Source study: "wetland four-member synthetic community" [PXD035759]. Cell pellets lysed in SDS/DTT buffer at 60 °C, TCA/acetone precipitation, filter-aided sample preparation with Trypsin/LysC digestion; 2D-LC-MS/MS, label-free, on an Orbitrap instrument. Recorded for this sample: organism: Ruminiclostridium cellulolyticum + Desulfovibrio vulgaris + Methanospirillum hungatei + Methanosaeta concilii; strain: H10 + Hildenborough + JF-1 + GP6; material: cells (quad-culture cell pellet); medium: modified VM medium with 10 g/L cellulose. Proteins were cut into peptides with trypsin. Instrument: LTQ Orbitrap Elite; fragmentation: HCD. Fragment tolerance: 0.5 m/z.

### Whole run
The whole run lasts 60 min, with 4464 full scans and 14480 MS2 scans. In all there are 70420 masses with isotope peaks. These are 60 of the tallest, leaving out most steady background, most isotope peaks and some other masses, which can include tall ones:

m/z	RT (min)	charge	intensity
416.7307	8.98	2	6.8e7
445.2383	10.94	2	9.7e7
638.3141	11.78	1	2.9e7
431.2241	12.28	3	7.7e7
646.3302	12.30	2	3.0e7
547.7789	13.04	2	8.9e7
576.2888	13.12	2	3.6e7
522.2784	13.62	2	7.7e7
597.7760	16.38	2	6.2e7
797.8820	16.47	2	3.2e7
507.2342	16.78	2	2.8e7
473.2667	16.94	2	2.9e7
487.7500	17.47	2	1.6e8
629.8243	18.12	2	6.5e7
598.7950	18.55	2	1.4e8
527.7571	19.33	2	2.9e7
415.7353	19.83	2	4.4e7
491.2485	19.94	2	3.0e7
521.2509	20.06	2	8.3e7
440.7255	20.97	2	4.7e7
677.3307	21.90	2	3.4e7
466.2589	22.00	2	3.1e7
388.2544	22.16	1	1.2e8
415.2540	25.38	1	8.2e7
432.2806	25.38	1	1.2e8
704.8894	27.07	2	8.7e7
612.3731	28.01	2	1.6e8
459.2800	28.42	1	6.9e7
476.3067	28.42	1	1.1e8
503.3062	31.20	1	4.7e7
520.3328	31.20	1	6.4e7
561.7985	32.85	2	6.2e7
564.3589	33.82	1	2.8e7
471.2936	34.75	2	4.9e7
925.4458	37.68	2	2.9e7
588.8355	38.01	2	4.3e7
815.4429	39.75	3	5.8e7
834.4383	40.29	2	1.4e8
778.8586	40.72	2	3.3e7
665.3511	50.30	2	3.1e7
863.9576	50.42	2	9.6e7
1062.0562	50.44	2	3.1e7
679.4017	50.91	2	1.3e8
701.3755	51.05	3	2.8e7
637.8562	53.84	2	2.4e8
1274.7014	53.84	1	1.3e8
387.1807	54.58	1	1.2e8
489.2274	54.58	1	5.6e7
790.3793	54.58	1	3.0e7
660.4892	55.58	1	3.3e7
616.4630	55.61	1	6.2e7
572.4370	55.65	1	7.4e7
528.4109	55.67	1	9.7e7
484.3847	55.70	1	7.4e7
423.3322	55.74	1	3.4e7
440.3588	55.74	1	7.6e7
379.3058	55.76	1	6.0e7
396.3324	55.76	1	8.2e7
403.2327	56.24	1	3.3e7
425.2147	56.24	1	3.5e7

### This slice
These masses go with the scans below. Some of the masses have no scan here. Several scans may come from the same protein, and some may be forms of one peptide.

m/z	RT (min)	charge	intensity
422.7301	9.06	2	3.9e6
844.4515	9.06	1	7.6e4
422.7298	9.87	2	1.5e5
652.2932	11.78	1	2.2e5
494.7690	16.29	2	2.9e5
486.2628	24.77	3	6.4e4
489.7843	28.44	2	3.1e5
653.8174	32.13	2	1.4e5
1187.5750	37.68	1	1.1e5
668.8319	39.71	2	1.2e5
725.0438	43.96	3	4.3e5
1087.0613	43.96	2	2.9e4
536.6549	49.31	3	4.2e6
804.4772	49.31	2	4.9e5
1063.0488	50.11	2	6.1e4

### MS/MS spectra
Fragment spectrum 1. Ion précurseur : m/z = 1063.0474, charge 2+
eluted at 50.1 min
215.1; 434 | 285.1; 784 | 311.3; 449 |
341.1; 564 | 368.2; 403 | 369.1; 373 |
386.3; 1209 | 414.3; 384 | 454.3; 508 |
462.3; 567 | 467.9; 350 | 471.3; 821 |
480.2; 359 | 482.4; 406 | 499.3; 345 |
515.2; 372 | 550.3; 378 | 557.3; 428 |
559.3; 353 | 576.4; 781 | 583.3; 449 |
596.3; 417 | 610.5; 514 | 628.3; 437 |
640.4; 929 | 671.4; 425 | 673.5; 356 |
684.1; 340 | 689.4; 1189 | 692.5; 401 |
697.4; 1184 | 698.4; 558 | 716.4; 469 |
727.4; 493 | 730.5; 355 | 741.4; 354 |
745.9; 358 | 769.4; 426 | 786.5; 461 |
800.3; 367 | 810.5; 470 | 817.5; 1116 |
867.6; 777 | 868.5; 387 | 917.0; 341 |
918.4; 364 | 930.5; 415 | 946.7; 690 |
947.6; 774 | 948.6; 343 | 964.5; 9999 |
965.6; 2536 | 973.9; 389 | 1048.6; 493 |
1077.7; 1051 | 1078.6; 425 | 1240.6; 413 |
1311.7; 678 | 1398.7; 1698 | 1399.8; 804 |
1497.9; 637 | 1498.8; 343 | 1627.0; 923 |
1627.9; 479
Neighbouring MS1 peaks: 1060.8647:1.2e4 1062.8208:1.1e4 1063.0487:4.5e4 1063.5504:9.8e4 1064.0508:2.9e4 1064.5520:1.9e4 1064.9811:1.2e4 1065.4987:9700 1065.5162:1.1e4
Fragment annotation:
  964.5 y9
  965.6 y9 iso1
  1398.7 y13
  386.3 b4
  697.4 y6
  1077.7 y10
  640.4 y5
  1627.0 y15
  471.3 a5
  1399.8 y13 iso1
  1311.7 y12
  1497.9 y14
  698.4 y6 iso1
  610.5 b6-H2O
  727.4 b7
  1048.6 b10
  1627.9 y15 iso1
  810.5 y7
  786.5 a8
  311.3 b3-H2O
  628.3 b6
  215.1 b2
  1078.6 y10 iso1
  482.4 b5-NH3
  368.2 b4-H2O
  499.3 b5
  1498.8 y14 iso1
Leading candidate: LTNGIEVSAYIPGIGHNLQE - high, 99%

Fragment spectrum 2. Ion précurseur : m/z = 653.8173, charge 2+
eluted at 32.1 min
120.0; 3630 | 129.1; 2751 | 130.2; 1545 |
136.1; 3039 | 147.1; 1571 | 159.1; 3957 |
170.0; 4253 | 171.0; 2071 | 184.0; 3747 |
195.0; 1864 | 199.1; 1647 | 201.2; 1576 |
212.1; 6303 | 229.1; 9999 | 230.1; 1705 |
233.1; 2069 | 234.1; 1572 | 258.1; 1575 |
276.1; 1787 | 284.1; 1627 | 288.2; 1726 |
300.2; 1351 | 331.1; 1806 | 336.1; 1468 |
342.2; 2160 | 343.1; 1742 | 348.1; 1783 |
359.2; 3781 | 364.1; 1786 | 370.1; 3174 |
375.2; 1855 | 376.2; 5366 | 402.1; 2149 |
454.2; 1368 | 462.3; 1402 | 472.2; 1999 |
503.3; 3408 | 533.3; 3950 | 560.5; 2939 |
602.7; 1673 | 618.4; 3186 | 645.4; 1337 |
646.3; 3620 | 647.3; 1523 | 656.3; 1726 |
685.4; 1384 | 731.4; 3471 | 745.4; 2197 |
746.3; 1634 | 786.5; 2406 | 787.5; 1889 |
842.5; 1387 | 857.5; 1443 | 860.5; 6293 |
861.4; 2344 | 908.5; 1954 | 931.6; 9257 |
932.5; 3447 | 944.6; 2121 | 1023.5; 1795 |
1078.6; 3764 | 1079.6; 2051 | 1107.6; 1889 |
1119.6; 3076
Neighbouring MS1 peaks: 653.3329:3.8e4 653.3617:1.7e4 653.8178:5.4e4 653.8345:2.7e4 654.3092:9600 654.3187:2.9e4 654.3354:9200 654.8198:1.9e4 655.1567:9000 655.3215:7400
Fragment annotation:
  229.1 b2
  931.6 y8
  212.1 b2-NH3
  860.5 y7
  376.2 b3
  359.2 b3-NH3
  1078.6 y9
  120.0 immonium F
  731.4 y6
  932.5 y8 iso1
  503.3 y4
  618.4 y5
  129.1 y1-H2O
  861.4 y7 iso1
  1079.6 y9 iso1
  276.1 y2
  348.1 a3
  201.2 a2
  147.1 y1
  842.5 y7-H2O
Leading candidate: NNFAELDNIEK - high, 99%

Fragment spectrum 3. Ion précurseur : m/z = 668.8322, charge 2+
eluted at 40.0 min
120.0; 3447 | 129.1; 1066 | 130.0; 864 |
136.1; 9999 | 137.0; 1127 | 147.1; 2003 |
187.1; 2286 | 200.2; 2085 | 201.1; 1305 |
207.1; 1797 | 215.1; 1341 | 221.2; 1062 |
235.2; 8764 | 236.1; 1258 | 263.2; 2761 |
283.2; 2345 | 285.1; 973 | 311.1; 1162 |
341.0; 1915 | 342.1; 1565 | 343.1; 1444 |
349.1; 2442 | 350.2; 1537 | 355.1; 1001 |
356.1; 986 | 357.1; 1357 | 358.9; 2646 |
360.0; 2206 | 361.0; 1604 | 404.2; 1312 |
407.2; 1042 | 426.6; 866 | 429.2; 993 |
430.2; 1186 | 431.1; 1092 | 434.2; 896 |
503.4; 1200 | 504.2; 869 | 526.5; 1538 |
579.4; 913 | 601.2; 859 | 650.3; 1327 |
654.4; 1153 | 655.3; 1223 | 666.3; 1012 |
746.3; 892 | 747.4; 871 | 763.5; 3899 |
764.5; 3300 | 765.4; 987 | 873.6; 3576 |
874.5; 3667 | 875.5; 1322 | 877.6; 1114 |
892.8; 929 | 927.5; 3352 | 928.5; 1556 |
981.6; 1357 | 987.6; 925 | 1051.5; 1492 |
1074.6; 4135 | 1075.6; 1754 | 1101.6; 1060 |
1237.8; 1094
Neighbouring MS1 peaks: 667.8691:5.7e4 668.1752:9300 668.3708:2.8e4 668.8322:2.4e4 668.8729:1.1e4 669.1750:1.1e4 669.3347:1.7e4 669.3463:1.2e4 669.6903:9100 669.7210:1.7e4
Fragment annotation:
  136.1 immonium Y
  235.2 a2
  1074.6 y8
  120.0 immonium F
  927.5 y7
  764.5 y6
  263.2 b2
  147.1 y1
  1075.6 y8 iso1
  928.5 y7 iso1
  650.3 y5
  129.1 y1-H2O
  407.2 y3
  765.4 y6 iso1
Leading candidate: VYFYNNEFIK - high, 98%

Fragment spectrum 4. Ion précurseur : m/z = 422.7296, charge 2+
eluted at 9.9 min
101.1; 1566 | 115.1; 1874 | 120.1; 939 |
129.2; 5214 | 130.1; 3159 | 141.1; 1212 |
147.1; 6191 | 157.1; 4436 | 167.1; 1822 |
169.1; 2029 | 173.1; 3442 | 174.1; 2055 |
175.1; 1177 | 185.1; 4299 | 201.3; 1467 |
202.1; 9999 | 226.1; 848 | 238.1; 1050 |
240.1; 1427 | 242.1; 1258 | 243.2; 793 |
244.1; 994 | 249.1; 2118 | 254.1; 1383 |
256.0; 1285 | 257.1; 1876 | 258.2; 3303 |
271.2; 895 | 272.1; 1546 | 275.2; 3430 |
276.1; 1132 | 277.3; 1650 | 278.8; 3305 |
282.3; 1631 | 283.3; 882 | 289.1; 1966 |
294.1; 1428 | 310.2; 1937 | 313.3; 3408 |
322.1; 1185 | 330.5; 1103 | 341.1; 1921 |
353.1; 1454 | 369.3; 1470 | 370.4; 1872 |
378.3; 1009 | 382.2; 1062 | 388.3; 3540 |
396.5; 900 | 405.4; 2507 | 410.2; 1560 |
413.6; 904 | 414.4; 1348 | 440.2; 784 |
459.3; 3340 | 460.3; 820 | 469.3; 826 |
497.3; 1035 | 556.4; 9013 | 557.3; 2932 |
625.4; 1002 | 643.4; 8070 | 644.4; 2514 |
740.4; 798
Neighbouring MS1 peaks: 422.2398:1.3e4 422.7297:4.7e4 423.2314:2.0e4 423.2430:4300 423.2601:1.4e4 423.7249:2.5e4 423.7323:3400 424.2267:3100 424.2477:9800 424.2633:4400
Fragment annotation:
  202.1 b2
  556.4 y5
  643.4 y6
  147.1 y1
  129.2 y1-H2O
  185.1 b2-NH3
  388.3 y3
  275.2 y2
  459.3 y4
  278.8 y5++
  258.2 y2-NH3
  557.3 y5 iso1
  644.4 y6 iso1
  289.1 b3
  257.1 y2-H2O
  272.1 b3-NH3
  625.4 y6-H2O
  271.2 b3-H2O
  460.3 y4 iso1
  740.4 y7-NH3
  440.2 b5-NH3
Leading candidate: SNSPALQK - high, 99%

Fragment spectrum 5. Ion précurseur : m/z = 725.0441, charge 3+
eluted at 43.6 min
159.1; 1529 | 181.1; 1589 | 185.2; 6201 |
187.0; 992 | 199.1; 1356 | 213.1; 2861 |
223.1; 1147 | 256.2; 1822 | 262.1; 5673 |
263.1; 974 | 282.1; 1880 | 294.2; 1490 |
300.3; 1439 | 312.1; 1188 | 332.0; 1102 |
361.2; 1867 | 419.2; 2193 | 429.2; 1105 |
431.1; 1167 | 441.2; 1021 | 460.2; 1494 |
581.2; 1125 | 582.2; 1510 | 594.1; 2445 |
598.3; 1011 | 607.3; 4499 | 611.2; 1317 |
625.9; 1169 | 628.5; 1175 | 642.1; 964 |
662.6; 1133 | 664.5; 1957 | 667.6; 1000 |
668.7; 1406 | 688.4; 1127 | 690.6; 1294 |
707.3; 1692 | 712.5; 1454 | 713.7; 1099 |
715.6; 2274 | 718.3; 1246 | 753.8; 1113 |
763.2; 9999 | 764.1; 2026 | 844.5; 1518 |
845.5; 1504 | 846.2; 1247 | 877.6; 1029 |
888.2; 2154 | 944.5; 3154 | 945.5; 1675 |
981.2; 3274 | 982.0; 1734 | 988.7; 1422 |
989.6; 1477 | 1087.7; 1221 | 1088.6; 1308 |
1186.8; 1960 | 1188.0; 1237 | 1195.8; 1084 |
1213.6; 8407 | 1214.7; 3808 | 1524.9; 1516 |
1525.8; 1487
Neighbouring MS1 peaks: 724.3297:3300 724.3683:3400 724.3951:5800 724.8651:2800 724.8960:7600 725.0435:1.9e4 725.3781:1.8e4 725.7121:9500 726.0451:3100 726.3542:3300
Fragment annotation:
  763.2 y14++
  1213.6 y11
  185.2 a2
  607.3 y11++
  1214.7 y11 iso1
  981.2 y18++
  944.5 y8
  213.1 b2
  888.2 y16++
  945.5 y8 iso1
  844.5 y15++
  1524.9 y14
  460.2 y4
  1525.8 y14 iso1
  300.3 b3
Leading candidate: VISVSYPTLPGDPYHSLAEK - fairly high, 90%

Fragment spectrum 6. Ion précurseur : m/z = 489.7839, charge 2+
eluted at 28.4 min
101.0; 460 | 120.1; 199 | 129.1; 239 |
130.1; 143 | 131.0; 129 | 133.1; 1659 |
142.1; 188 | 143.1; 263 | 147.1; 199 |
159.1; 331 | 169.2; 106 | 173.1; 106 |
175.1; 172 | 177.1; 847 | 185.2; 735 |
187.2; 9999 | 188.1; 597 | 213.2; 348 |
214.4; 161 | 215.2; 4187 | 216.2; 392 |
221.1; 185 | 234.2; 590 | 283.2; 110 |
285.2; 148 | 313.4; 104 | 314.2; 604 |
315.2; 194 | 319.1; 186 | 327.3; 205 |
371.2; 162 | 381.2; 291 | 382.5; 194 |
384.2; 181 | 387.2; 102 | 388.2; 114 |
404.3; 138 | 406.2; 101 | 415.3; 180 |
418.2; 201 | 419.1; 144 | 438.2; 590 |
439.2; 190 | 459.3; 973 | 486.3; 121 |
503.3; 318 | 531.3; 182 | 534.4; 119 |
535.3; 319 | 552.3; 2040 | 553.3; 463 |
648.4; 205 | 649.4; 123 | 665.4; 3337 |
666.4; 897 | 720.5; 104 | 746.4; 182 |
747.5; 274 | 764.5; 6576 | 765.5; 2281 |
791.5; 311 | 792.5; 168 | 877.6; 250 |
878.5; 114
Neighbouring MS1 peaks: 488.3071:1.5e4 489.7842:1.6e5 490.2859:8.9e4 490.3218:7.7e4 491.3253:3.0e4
Fragment annotation:
  187.2 a2
  764.5 y7
  215.2 b2
  665.4 y6
  765.5 y7 iso1
  552.3 y5
  666.4 y6 iso1
  314.2 b3
  234.2 y2
  438.2 y4
  553.3 y5 iso1
  535.3 y5-NH3
  381.2 y3
  747.5 y7-NH3
  877.6 y8
  129.1 y1-H2O
  648.4 y6-NH3
  439.2 y4 iso1
  878.5 y8 iso1
Leading candidate: TLVINGFSK - high, 99%

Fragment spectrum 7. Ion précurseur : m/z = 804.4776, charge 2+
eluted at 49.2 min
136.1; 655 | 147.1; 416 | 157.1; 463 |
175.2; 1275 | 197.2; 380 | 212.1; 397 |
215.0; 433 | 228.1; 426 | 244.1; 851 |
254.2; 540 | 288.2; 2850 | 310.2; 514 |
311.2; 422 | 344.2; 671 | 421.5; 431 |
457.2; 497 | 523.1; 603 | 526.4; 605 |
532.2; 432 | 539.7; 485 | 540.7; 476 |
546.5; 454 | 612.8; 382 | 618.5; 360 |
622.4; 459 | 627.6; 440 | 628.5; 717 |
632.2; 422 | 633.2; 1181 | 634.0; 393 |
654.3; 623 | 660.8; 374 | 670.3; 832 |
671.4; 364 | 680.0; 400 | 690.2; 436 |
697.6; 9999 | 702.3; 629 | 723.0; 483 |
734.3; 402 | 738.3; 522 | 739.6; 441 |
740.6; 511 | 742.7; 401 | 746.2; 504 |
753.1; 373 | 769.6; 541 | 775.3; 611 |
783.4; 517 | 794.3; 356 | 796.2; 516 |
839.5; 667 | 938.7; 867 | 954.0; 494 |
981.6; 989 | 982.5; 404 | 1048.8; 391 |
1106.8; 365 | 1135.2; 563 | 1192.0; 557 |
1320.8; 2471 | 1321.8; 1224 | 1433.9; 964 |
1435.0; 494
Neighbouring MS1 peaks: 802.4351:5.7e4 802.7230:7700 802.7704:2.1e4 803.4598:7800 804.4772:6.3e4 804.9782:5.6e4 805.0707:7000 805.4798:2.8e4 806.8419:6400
Fragment annotation:
  697.6 y12++
  288.2 y2
  1320.8 b12
  175.2 y1
  1321.8 b12 iso1
  633.2 y11++
  981.6 b9
  1433.9 b13
  938.7 y8
  670.3 b6
  344.2 b3
  839.5 y7
  769.6 b7
  740.6 y6
  457.2 b4
  1435.0 b13 iso1
  157.1 y1-H2O
  627.6 y5
  215.0 b2
  982.5 b9 iso1
  197.2 b2-H2O
  671.4 b6 iso1
Leading candidate: VDELGRVVLPIELR - high, 99%

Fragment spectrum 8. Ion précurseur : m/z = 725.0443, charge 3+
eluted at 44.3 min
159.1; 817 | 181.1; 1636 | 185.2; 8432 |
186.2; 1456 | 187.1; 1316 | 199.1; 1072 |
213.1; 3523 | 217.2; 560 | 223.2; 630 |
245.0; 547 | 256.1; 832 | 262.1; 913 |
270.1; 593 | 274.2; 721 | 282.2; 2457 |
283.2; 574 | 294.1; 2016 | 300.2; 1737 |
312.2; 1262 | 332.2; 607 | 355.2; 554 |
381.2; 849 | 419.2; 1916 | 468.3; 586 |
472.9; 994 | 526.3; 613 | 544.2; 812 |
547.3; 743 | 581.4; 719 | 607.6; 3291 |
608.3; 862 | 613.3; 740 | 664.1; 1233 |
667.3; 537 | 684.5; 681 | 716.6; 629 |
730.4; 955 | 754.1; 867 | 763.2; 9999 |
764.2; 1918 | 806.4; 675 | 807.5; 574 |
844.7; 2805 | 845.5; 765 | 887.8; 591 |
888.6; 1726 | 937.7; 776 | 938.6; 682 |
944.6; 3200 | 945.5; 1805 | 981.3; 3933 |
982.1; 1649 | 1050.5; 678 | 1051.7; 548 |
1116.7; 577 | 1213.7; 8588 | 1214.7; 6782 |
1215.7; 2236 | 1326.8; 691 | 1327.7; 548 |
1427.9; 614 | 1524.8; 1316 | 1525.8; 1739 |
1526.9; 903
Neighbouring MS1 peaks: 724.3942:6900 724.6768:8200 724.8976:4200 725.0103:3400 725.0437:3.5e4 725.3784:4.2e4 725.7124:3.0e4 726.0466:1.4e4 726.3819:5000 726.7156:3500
Same precursor as scan 5. The peaks in common include that scan's b3, y8, y11, y11++, y14, y14++, y15++ and y18++.
Fragment annotation:
  763.2 y14++
  1213.7 y11
  185.2 a2
  1214.7 y11 iso1
  981.3 y18++
  213.1 b2
  607.6 y11++
  944.6 y8
  844.7 y15++
  282.2 b3-H2O
  945.5 y8 iso1
  300.2 b3
  1524.8 y14
  664.1 y12++ or b13++
  472.9 y8++
  754.1 y14-H2O++
  937.7 y17++
  547.3 y5
  274.2 y5++
  684.5 y6
  1427.9 y13
  468.3 b5-H2O
  1116.7 y10
Leading candidate: VISVSYPTLPGDPYHSLAEK - high, 99%

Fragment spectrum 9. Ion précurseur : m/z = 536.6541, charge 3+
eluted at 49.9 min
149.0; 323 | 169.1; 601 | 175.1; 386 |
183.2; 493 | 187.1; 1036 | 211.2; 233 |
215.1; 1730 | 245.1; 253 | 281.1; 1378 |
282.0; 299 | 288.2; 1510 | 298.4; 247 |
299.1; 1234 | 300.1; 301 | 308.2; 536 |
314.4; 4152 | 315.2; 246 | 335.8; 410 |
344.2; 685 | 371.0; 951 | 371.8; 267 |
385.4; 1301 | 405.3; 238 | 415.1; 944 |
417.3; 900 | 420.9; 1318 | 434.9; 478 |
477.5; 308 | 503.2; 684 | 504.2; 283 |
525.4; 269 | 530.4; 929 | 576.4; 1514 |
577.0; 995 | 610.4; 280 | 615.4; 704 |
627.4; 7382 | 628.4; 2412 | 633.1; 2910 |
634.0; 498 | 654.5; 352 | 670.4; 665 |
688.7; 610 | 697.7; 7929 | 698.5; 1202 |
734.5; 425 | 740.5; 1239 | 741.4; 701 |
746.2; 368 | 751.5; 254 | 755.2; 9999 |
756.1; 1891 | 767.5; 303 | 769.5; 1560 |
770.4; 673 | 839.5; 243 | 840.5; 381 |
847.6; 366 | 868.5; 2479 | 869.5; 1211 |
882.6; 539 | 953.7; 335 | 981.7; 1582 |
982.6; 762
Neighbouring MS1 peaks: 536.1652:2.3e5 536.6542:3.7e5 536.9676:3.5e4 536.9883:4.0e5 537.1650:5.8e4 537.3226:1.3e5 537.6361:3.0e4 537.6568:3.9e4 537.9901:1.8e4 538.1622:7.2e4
The same neutral mass as scan 7, in a different charge state. Shared peaks include that scan's b9, y1, y2, y5, y6, y7, y11++ and y12++.
Fragment annotation:
  755.2 y13++
  697.7 y12++
  627.4 y5
  314.4 y5++
  633.1 y11++
  868.5 b8
  628.4 y5 iso1
  215.1 b2
  981.7 b9
  769.5 b7
  576.4 y10++
  288.2 y2
  385.4 b7++
  740.5 y6
  869.5 b8 iso1
  187.1 a2
  371.0 y6++
  530.4 y4
  417.3 y3
  982.6 b9 iso1
  741.4 y6 iso1
  344.2 b3
  770.4 b7 iso1
  670.4 b6
  434.9 b8++
  335.8 b6++
  175.1 y1
  610.4 y5-NH3
  751.5 b7-H2O
  839.5 y7
Leading candidate: VDELGRVVLPIELR - high, 99%

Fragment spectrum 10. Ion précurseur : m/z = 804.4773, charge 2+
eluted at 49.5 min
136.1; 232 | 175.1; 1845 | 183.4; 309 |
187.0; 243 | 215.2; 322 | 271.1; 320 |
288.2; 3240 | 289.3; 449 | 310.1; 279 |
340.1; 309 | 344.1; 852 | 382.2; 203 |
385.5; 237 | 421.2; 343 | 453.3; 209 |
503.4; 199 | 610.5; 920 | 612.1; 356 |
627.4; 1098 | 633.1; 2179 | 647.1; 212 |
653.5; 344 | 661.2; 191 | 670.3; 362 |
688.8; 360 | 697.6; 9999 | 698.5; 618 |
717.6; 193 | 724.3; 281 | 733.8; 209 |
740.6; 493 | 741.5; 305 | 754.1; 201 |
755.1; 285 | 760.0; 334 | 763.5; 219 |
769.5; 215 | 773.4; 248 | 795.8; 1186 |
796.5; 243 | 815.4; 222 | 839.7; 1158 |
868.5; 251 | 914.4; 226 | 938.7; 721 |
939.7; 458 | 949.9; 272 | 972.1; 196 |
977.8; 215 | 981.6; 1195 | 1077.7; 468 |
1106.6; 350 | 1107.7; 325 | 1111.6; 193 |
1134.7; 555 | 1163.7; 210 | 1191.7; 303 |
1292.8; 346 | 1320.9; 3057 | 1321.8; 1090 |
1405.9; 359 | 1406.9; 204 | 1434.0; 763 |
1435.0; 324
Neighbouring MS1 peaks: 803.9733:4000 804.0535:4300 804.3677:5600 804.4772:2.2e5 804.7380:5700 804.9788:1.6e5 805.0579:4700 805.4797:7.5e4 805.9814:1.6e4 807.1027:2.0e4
The same neutral mass as scan 9, at another charge and at about the same time. Recurring here: scan 9's y1, y2, y5, y6, y7, y11++, y12++ and y13++.
Fragment annotation:
  697.6 y12++
  288.2 y2
  1320.9 b12
  633.1 y11++
  175.1 y1
  981.6 b9
  795.8 precursor-H2O++
  839.7 y7
  627.4 y5
  1321.8 b12 iso1
  610.5 y5-NH3
  344.1 b3
  1434.0 b13
  938.7 y8
  1134.7 y10-NH3
  740.6 y6
  1077.7 y9-NH3
  939.7 y8 iso1
  670.3 b6
  1405.9 a13
  1292.8 a12
  653.5 b6-NH3
  1435.0 b13 iso1
  215.2 b2
  271.1 y2-NH3
  1191.7 b11
  755.1 y13++
  868.5 b8
  769.5 b7
  1163.7 a11
Leading candidate: VDELGRVVLPIELR - high, 99%

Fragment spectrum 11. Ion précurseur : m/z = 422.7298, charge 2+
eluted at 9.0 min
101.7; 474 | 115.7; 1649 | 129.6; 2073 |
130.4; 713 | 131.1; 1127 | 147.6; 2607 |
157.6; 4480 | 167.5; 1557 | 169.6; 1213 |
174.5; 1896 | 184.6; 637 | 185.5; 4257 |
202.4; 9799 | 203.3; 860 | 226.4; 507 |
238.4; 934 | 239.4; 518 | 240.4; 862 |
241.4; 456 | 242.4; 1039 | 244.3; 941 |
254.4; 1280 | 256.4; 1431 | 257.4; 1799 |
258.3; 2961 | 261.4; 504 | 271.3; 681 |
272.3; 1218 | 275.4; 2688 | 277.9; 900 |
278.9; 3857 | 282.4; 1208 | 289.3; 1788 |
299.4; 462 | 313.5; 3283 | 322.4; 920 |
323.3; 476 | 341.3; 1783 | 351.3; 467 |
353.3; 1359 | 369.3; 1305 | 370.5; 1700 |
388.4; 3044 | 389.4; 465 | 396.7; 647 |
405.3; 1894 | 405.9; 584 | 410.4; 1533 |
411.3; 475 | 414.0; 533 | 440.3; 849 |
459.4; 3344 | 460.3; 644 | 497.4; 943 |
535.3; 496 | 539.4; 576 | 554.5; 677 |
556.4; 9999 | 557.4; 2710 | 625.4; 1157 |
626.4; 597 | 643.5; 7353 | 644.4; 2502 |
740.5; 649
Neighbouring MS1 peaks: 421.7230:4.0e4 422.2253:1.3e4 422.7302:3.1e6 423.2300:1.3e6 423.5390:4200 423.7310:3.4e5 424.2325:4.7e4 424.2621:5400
Same precursor as scan 4. The peaks in common include that scan's b2, b3, y2, y3, y4, y5, y5++ and y6.
Fragment annotation:
  556.4 y5
  202.4 b2
  643.5 y6
  278.9 y5++
  459.4 y4
  388.4 y3
  557.4 y5 iso1
  275.4 y2
  644.4 y6 iso1
  257.4 y2-H2O
  289.3 b3
  369.3 b4-NH3
  272.3 b3-NH3
  625.4 y6-H2O
  322.4 y6++
  440.3 b5-NH3
  271.3 b3-H2O
  740.5 y7-NH3
  460.3 y4 iso1
  539.4 y5-NH3
  414.0 precursor-H2O++
  389.4 y3 iso1
Leading candidate: SNSPALQK - high, 99%

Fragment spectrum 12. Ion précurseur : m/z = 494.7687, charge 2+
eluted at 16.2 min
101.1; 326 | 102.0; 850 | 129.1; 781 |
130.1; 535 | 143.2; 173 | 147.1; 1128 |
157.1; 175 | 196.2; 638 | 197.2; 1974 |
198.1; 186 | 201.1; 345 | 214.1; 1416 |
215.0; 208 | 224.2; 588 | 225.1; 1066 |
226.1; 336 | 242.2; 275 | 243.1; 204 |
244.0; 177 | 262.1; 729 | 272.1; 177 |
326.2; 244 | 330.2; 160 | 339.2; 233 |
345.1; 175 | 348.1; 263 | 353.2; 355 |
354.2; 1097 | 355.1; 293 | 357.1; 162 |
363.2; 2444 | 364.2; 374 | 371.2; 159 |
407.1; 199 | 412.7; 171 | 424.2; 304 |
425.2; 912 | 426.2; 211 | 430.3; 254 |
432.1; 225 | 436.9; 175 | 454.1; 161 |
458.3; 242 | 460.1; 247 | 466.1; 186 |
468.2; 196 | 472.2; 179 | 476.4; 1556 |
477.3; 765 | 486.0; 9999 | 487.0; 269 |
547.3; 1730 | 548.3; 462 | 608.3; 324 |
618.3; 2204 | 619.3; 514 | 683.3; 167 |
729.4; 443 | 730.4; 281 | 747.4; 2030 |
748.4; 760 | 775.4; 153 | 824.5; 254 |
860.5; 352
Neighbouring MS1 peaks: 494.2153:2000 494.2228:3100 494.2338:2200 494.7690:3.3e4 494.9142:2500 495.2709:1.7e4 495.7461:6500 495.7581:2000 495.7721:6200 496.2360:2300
Fragment annotation:
  486.0 precursor-H2O++
  363.2 y3
  618.3 y6
  747.4 y7
  547.3 y5
  476.4 y4
  214.1 a2
  147.1 y1
  354.2 b3-NH3
  225.1 b2-NH3
  425.2 b4-NH3
  129.1 y1-H2O
  748.4 y7 iso1
  262.1 y2
  224.2 b2-H2O
  619.3 y6 iso1
  548.3 y5 iso1
  729.4 y7-H2O
  364.2 y3 iso1
  353.2 b3-H2O
  860.5 y8
  101.1 a1
  608.3 b6-H2O
  424.2 b4-H2O
  355.1 b3-NH3 iso1
  242.2 b2
  824.5 b8-H2O
  458.3 y4-H2O
  426.2 b4-NH3 iso1
Leading candidate: QLEAAITDK - high, 99%

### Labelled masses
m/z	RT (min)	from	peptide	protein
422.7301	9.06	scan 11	SNSPALQK	rpsL
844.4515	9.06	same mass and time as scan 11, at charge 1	SNSPALQK	rpsL
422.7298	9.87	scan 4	SNSPALQK	rpsL
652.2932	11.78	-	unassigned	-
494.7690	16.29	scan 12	QLEAAITDK	Aminotransferase (B8I4P6)
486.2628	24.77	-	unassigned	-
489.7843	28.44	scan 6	TLVINGFSK	Aminotransferase (B8I4P6)
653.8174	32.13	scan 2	NNFAELDNIEK	Butirosin biosynthesis protein H N-terminal domain-containing protein (B8I1C4)
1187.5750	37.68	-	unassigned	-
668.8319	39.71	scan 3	VYFYNNEFIK	Butirosin biosynthesis protein H N-terminal domain-containing protein (B8I1C4)
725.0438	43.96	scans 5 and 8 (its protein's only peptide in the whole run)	VISVSYPTLPGDPYHSLAEK	O-acetylhomoserine/O-acetylserine sulfhydrylase (B8I3G7) (rests on one peptide)
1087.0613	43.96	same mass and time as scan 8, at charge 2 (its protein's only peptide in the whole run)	VISVSYPTLPGDPYHSLAEK	O-acetylhomoserine/O-acetylserine sulfhydrylase (B8I3G7) (rests on one peptide)
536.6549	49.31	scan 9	VDELGRVVLPIELR	Transcriptional regulator, AbrB family (B8I4J8)
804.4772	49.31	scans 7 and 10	VDELGRVVLPIELR	Transcriptional regulator, AbrB family (B8I4J8)
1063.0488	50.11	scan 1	LTNGIEVSAYIPGIGHNLQE	rpsL

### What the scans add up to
- Scans 1, 4 and 11: 2 peptides of Small ribosomal subunit protein uS12 (rpsL, B8I5N5). These scans cover residues 19-26 and 70-89 of its 142 residues.
- Scans 2 and 3: 2 peptides of Butirosin biosynthesis protein H N-terminal domain-containing protein (Ccel_1368, B8I1C4). These scans cover residues 202-211 and 265-275 of its 299 residues.
- Scans 6 and 12: 2 peptides of Aminotransferase (Ccel_2208, B8I4P6). These scans cover residues 156-164 and 228-236 of its 387 residues.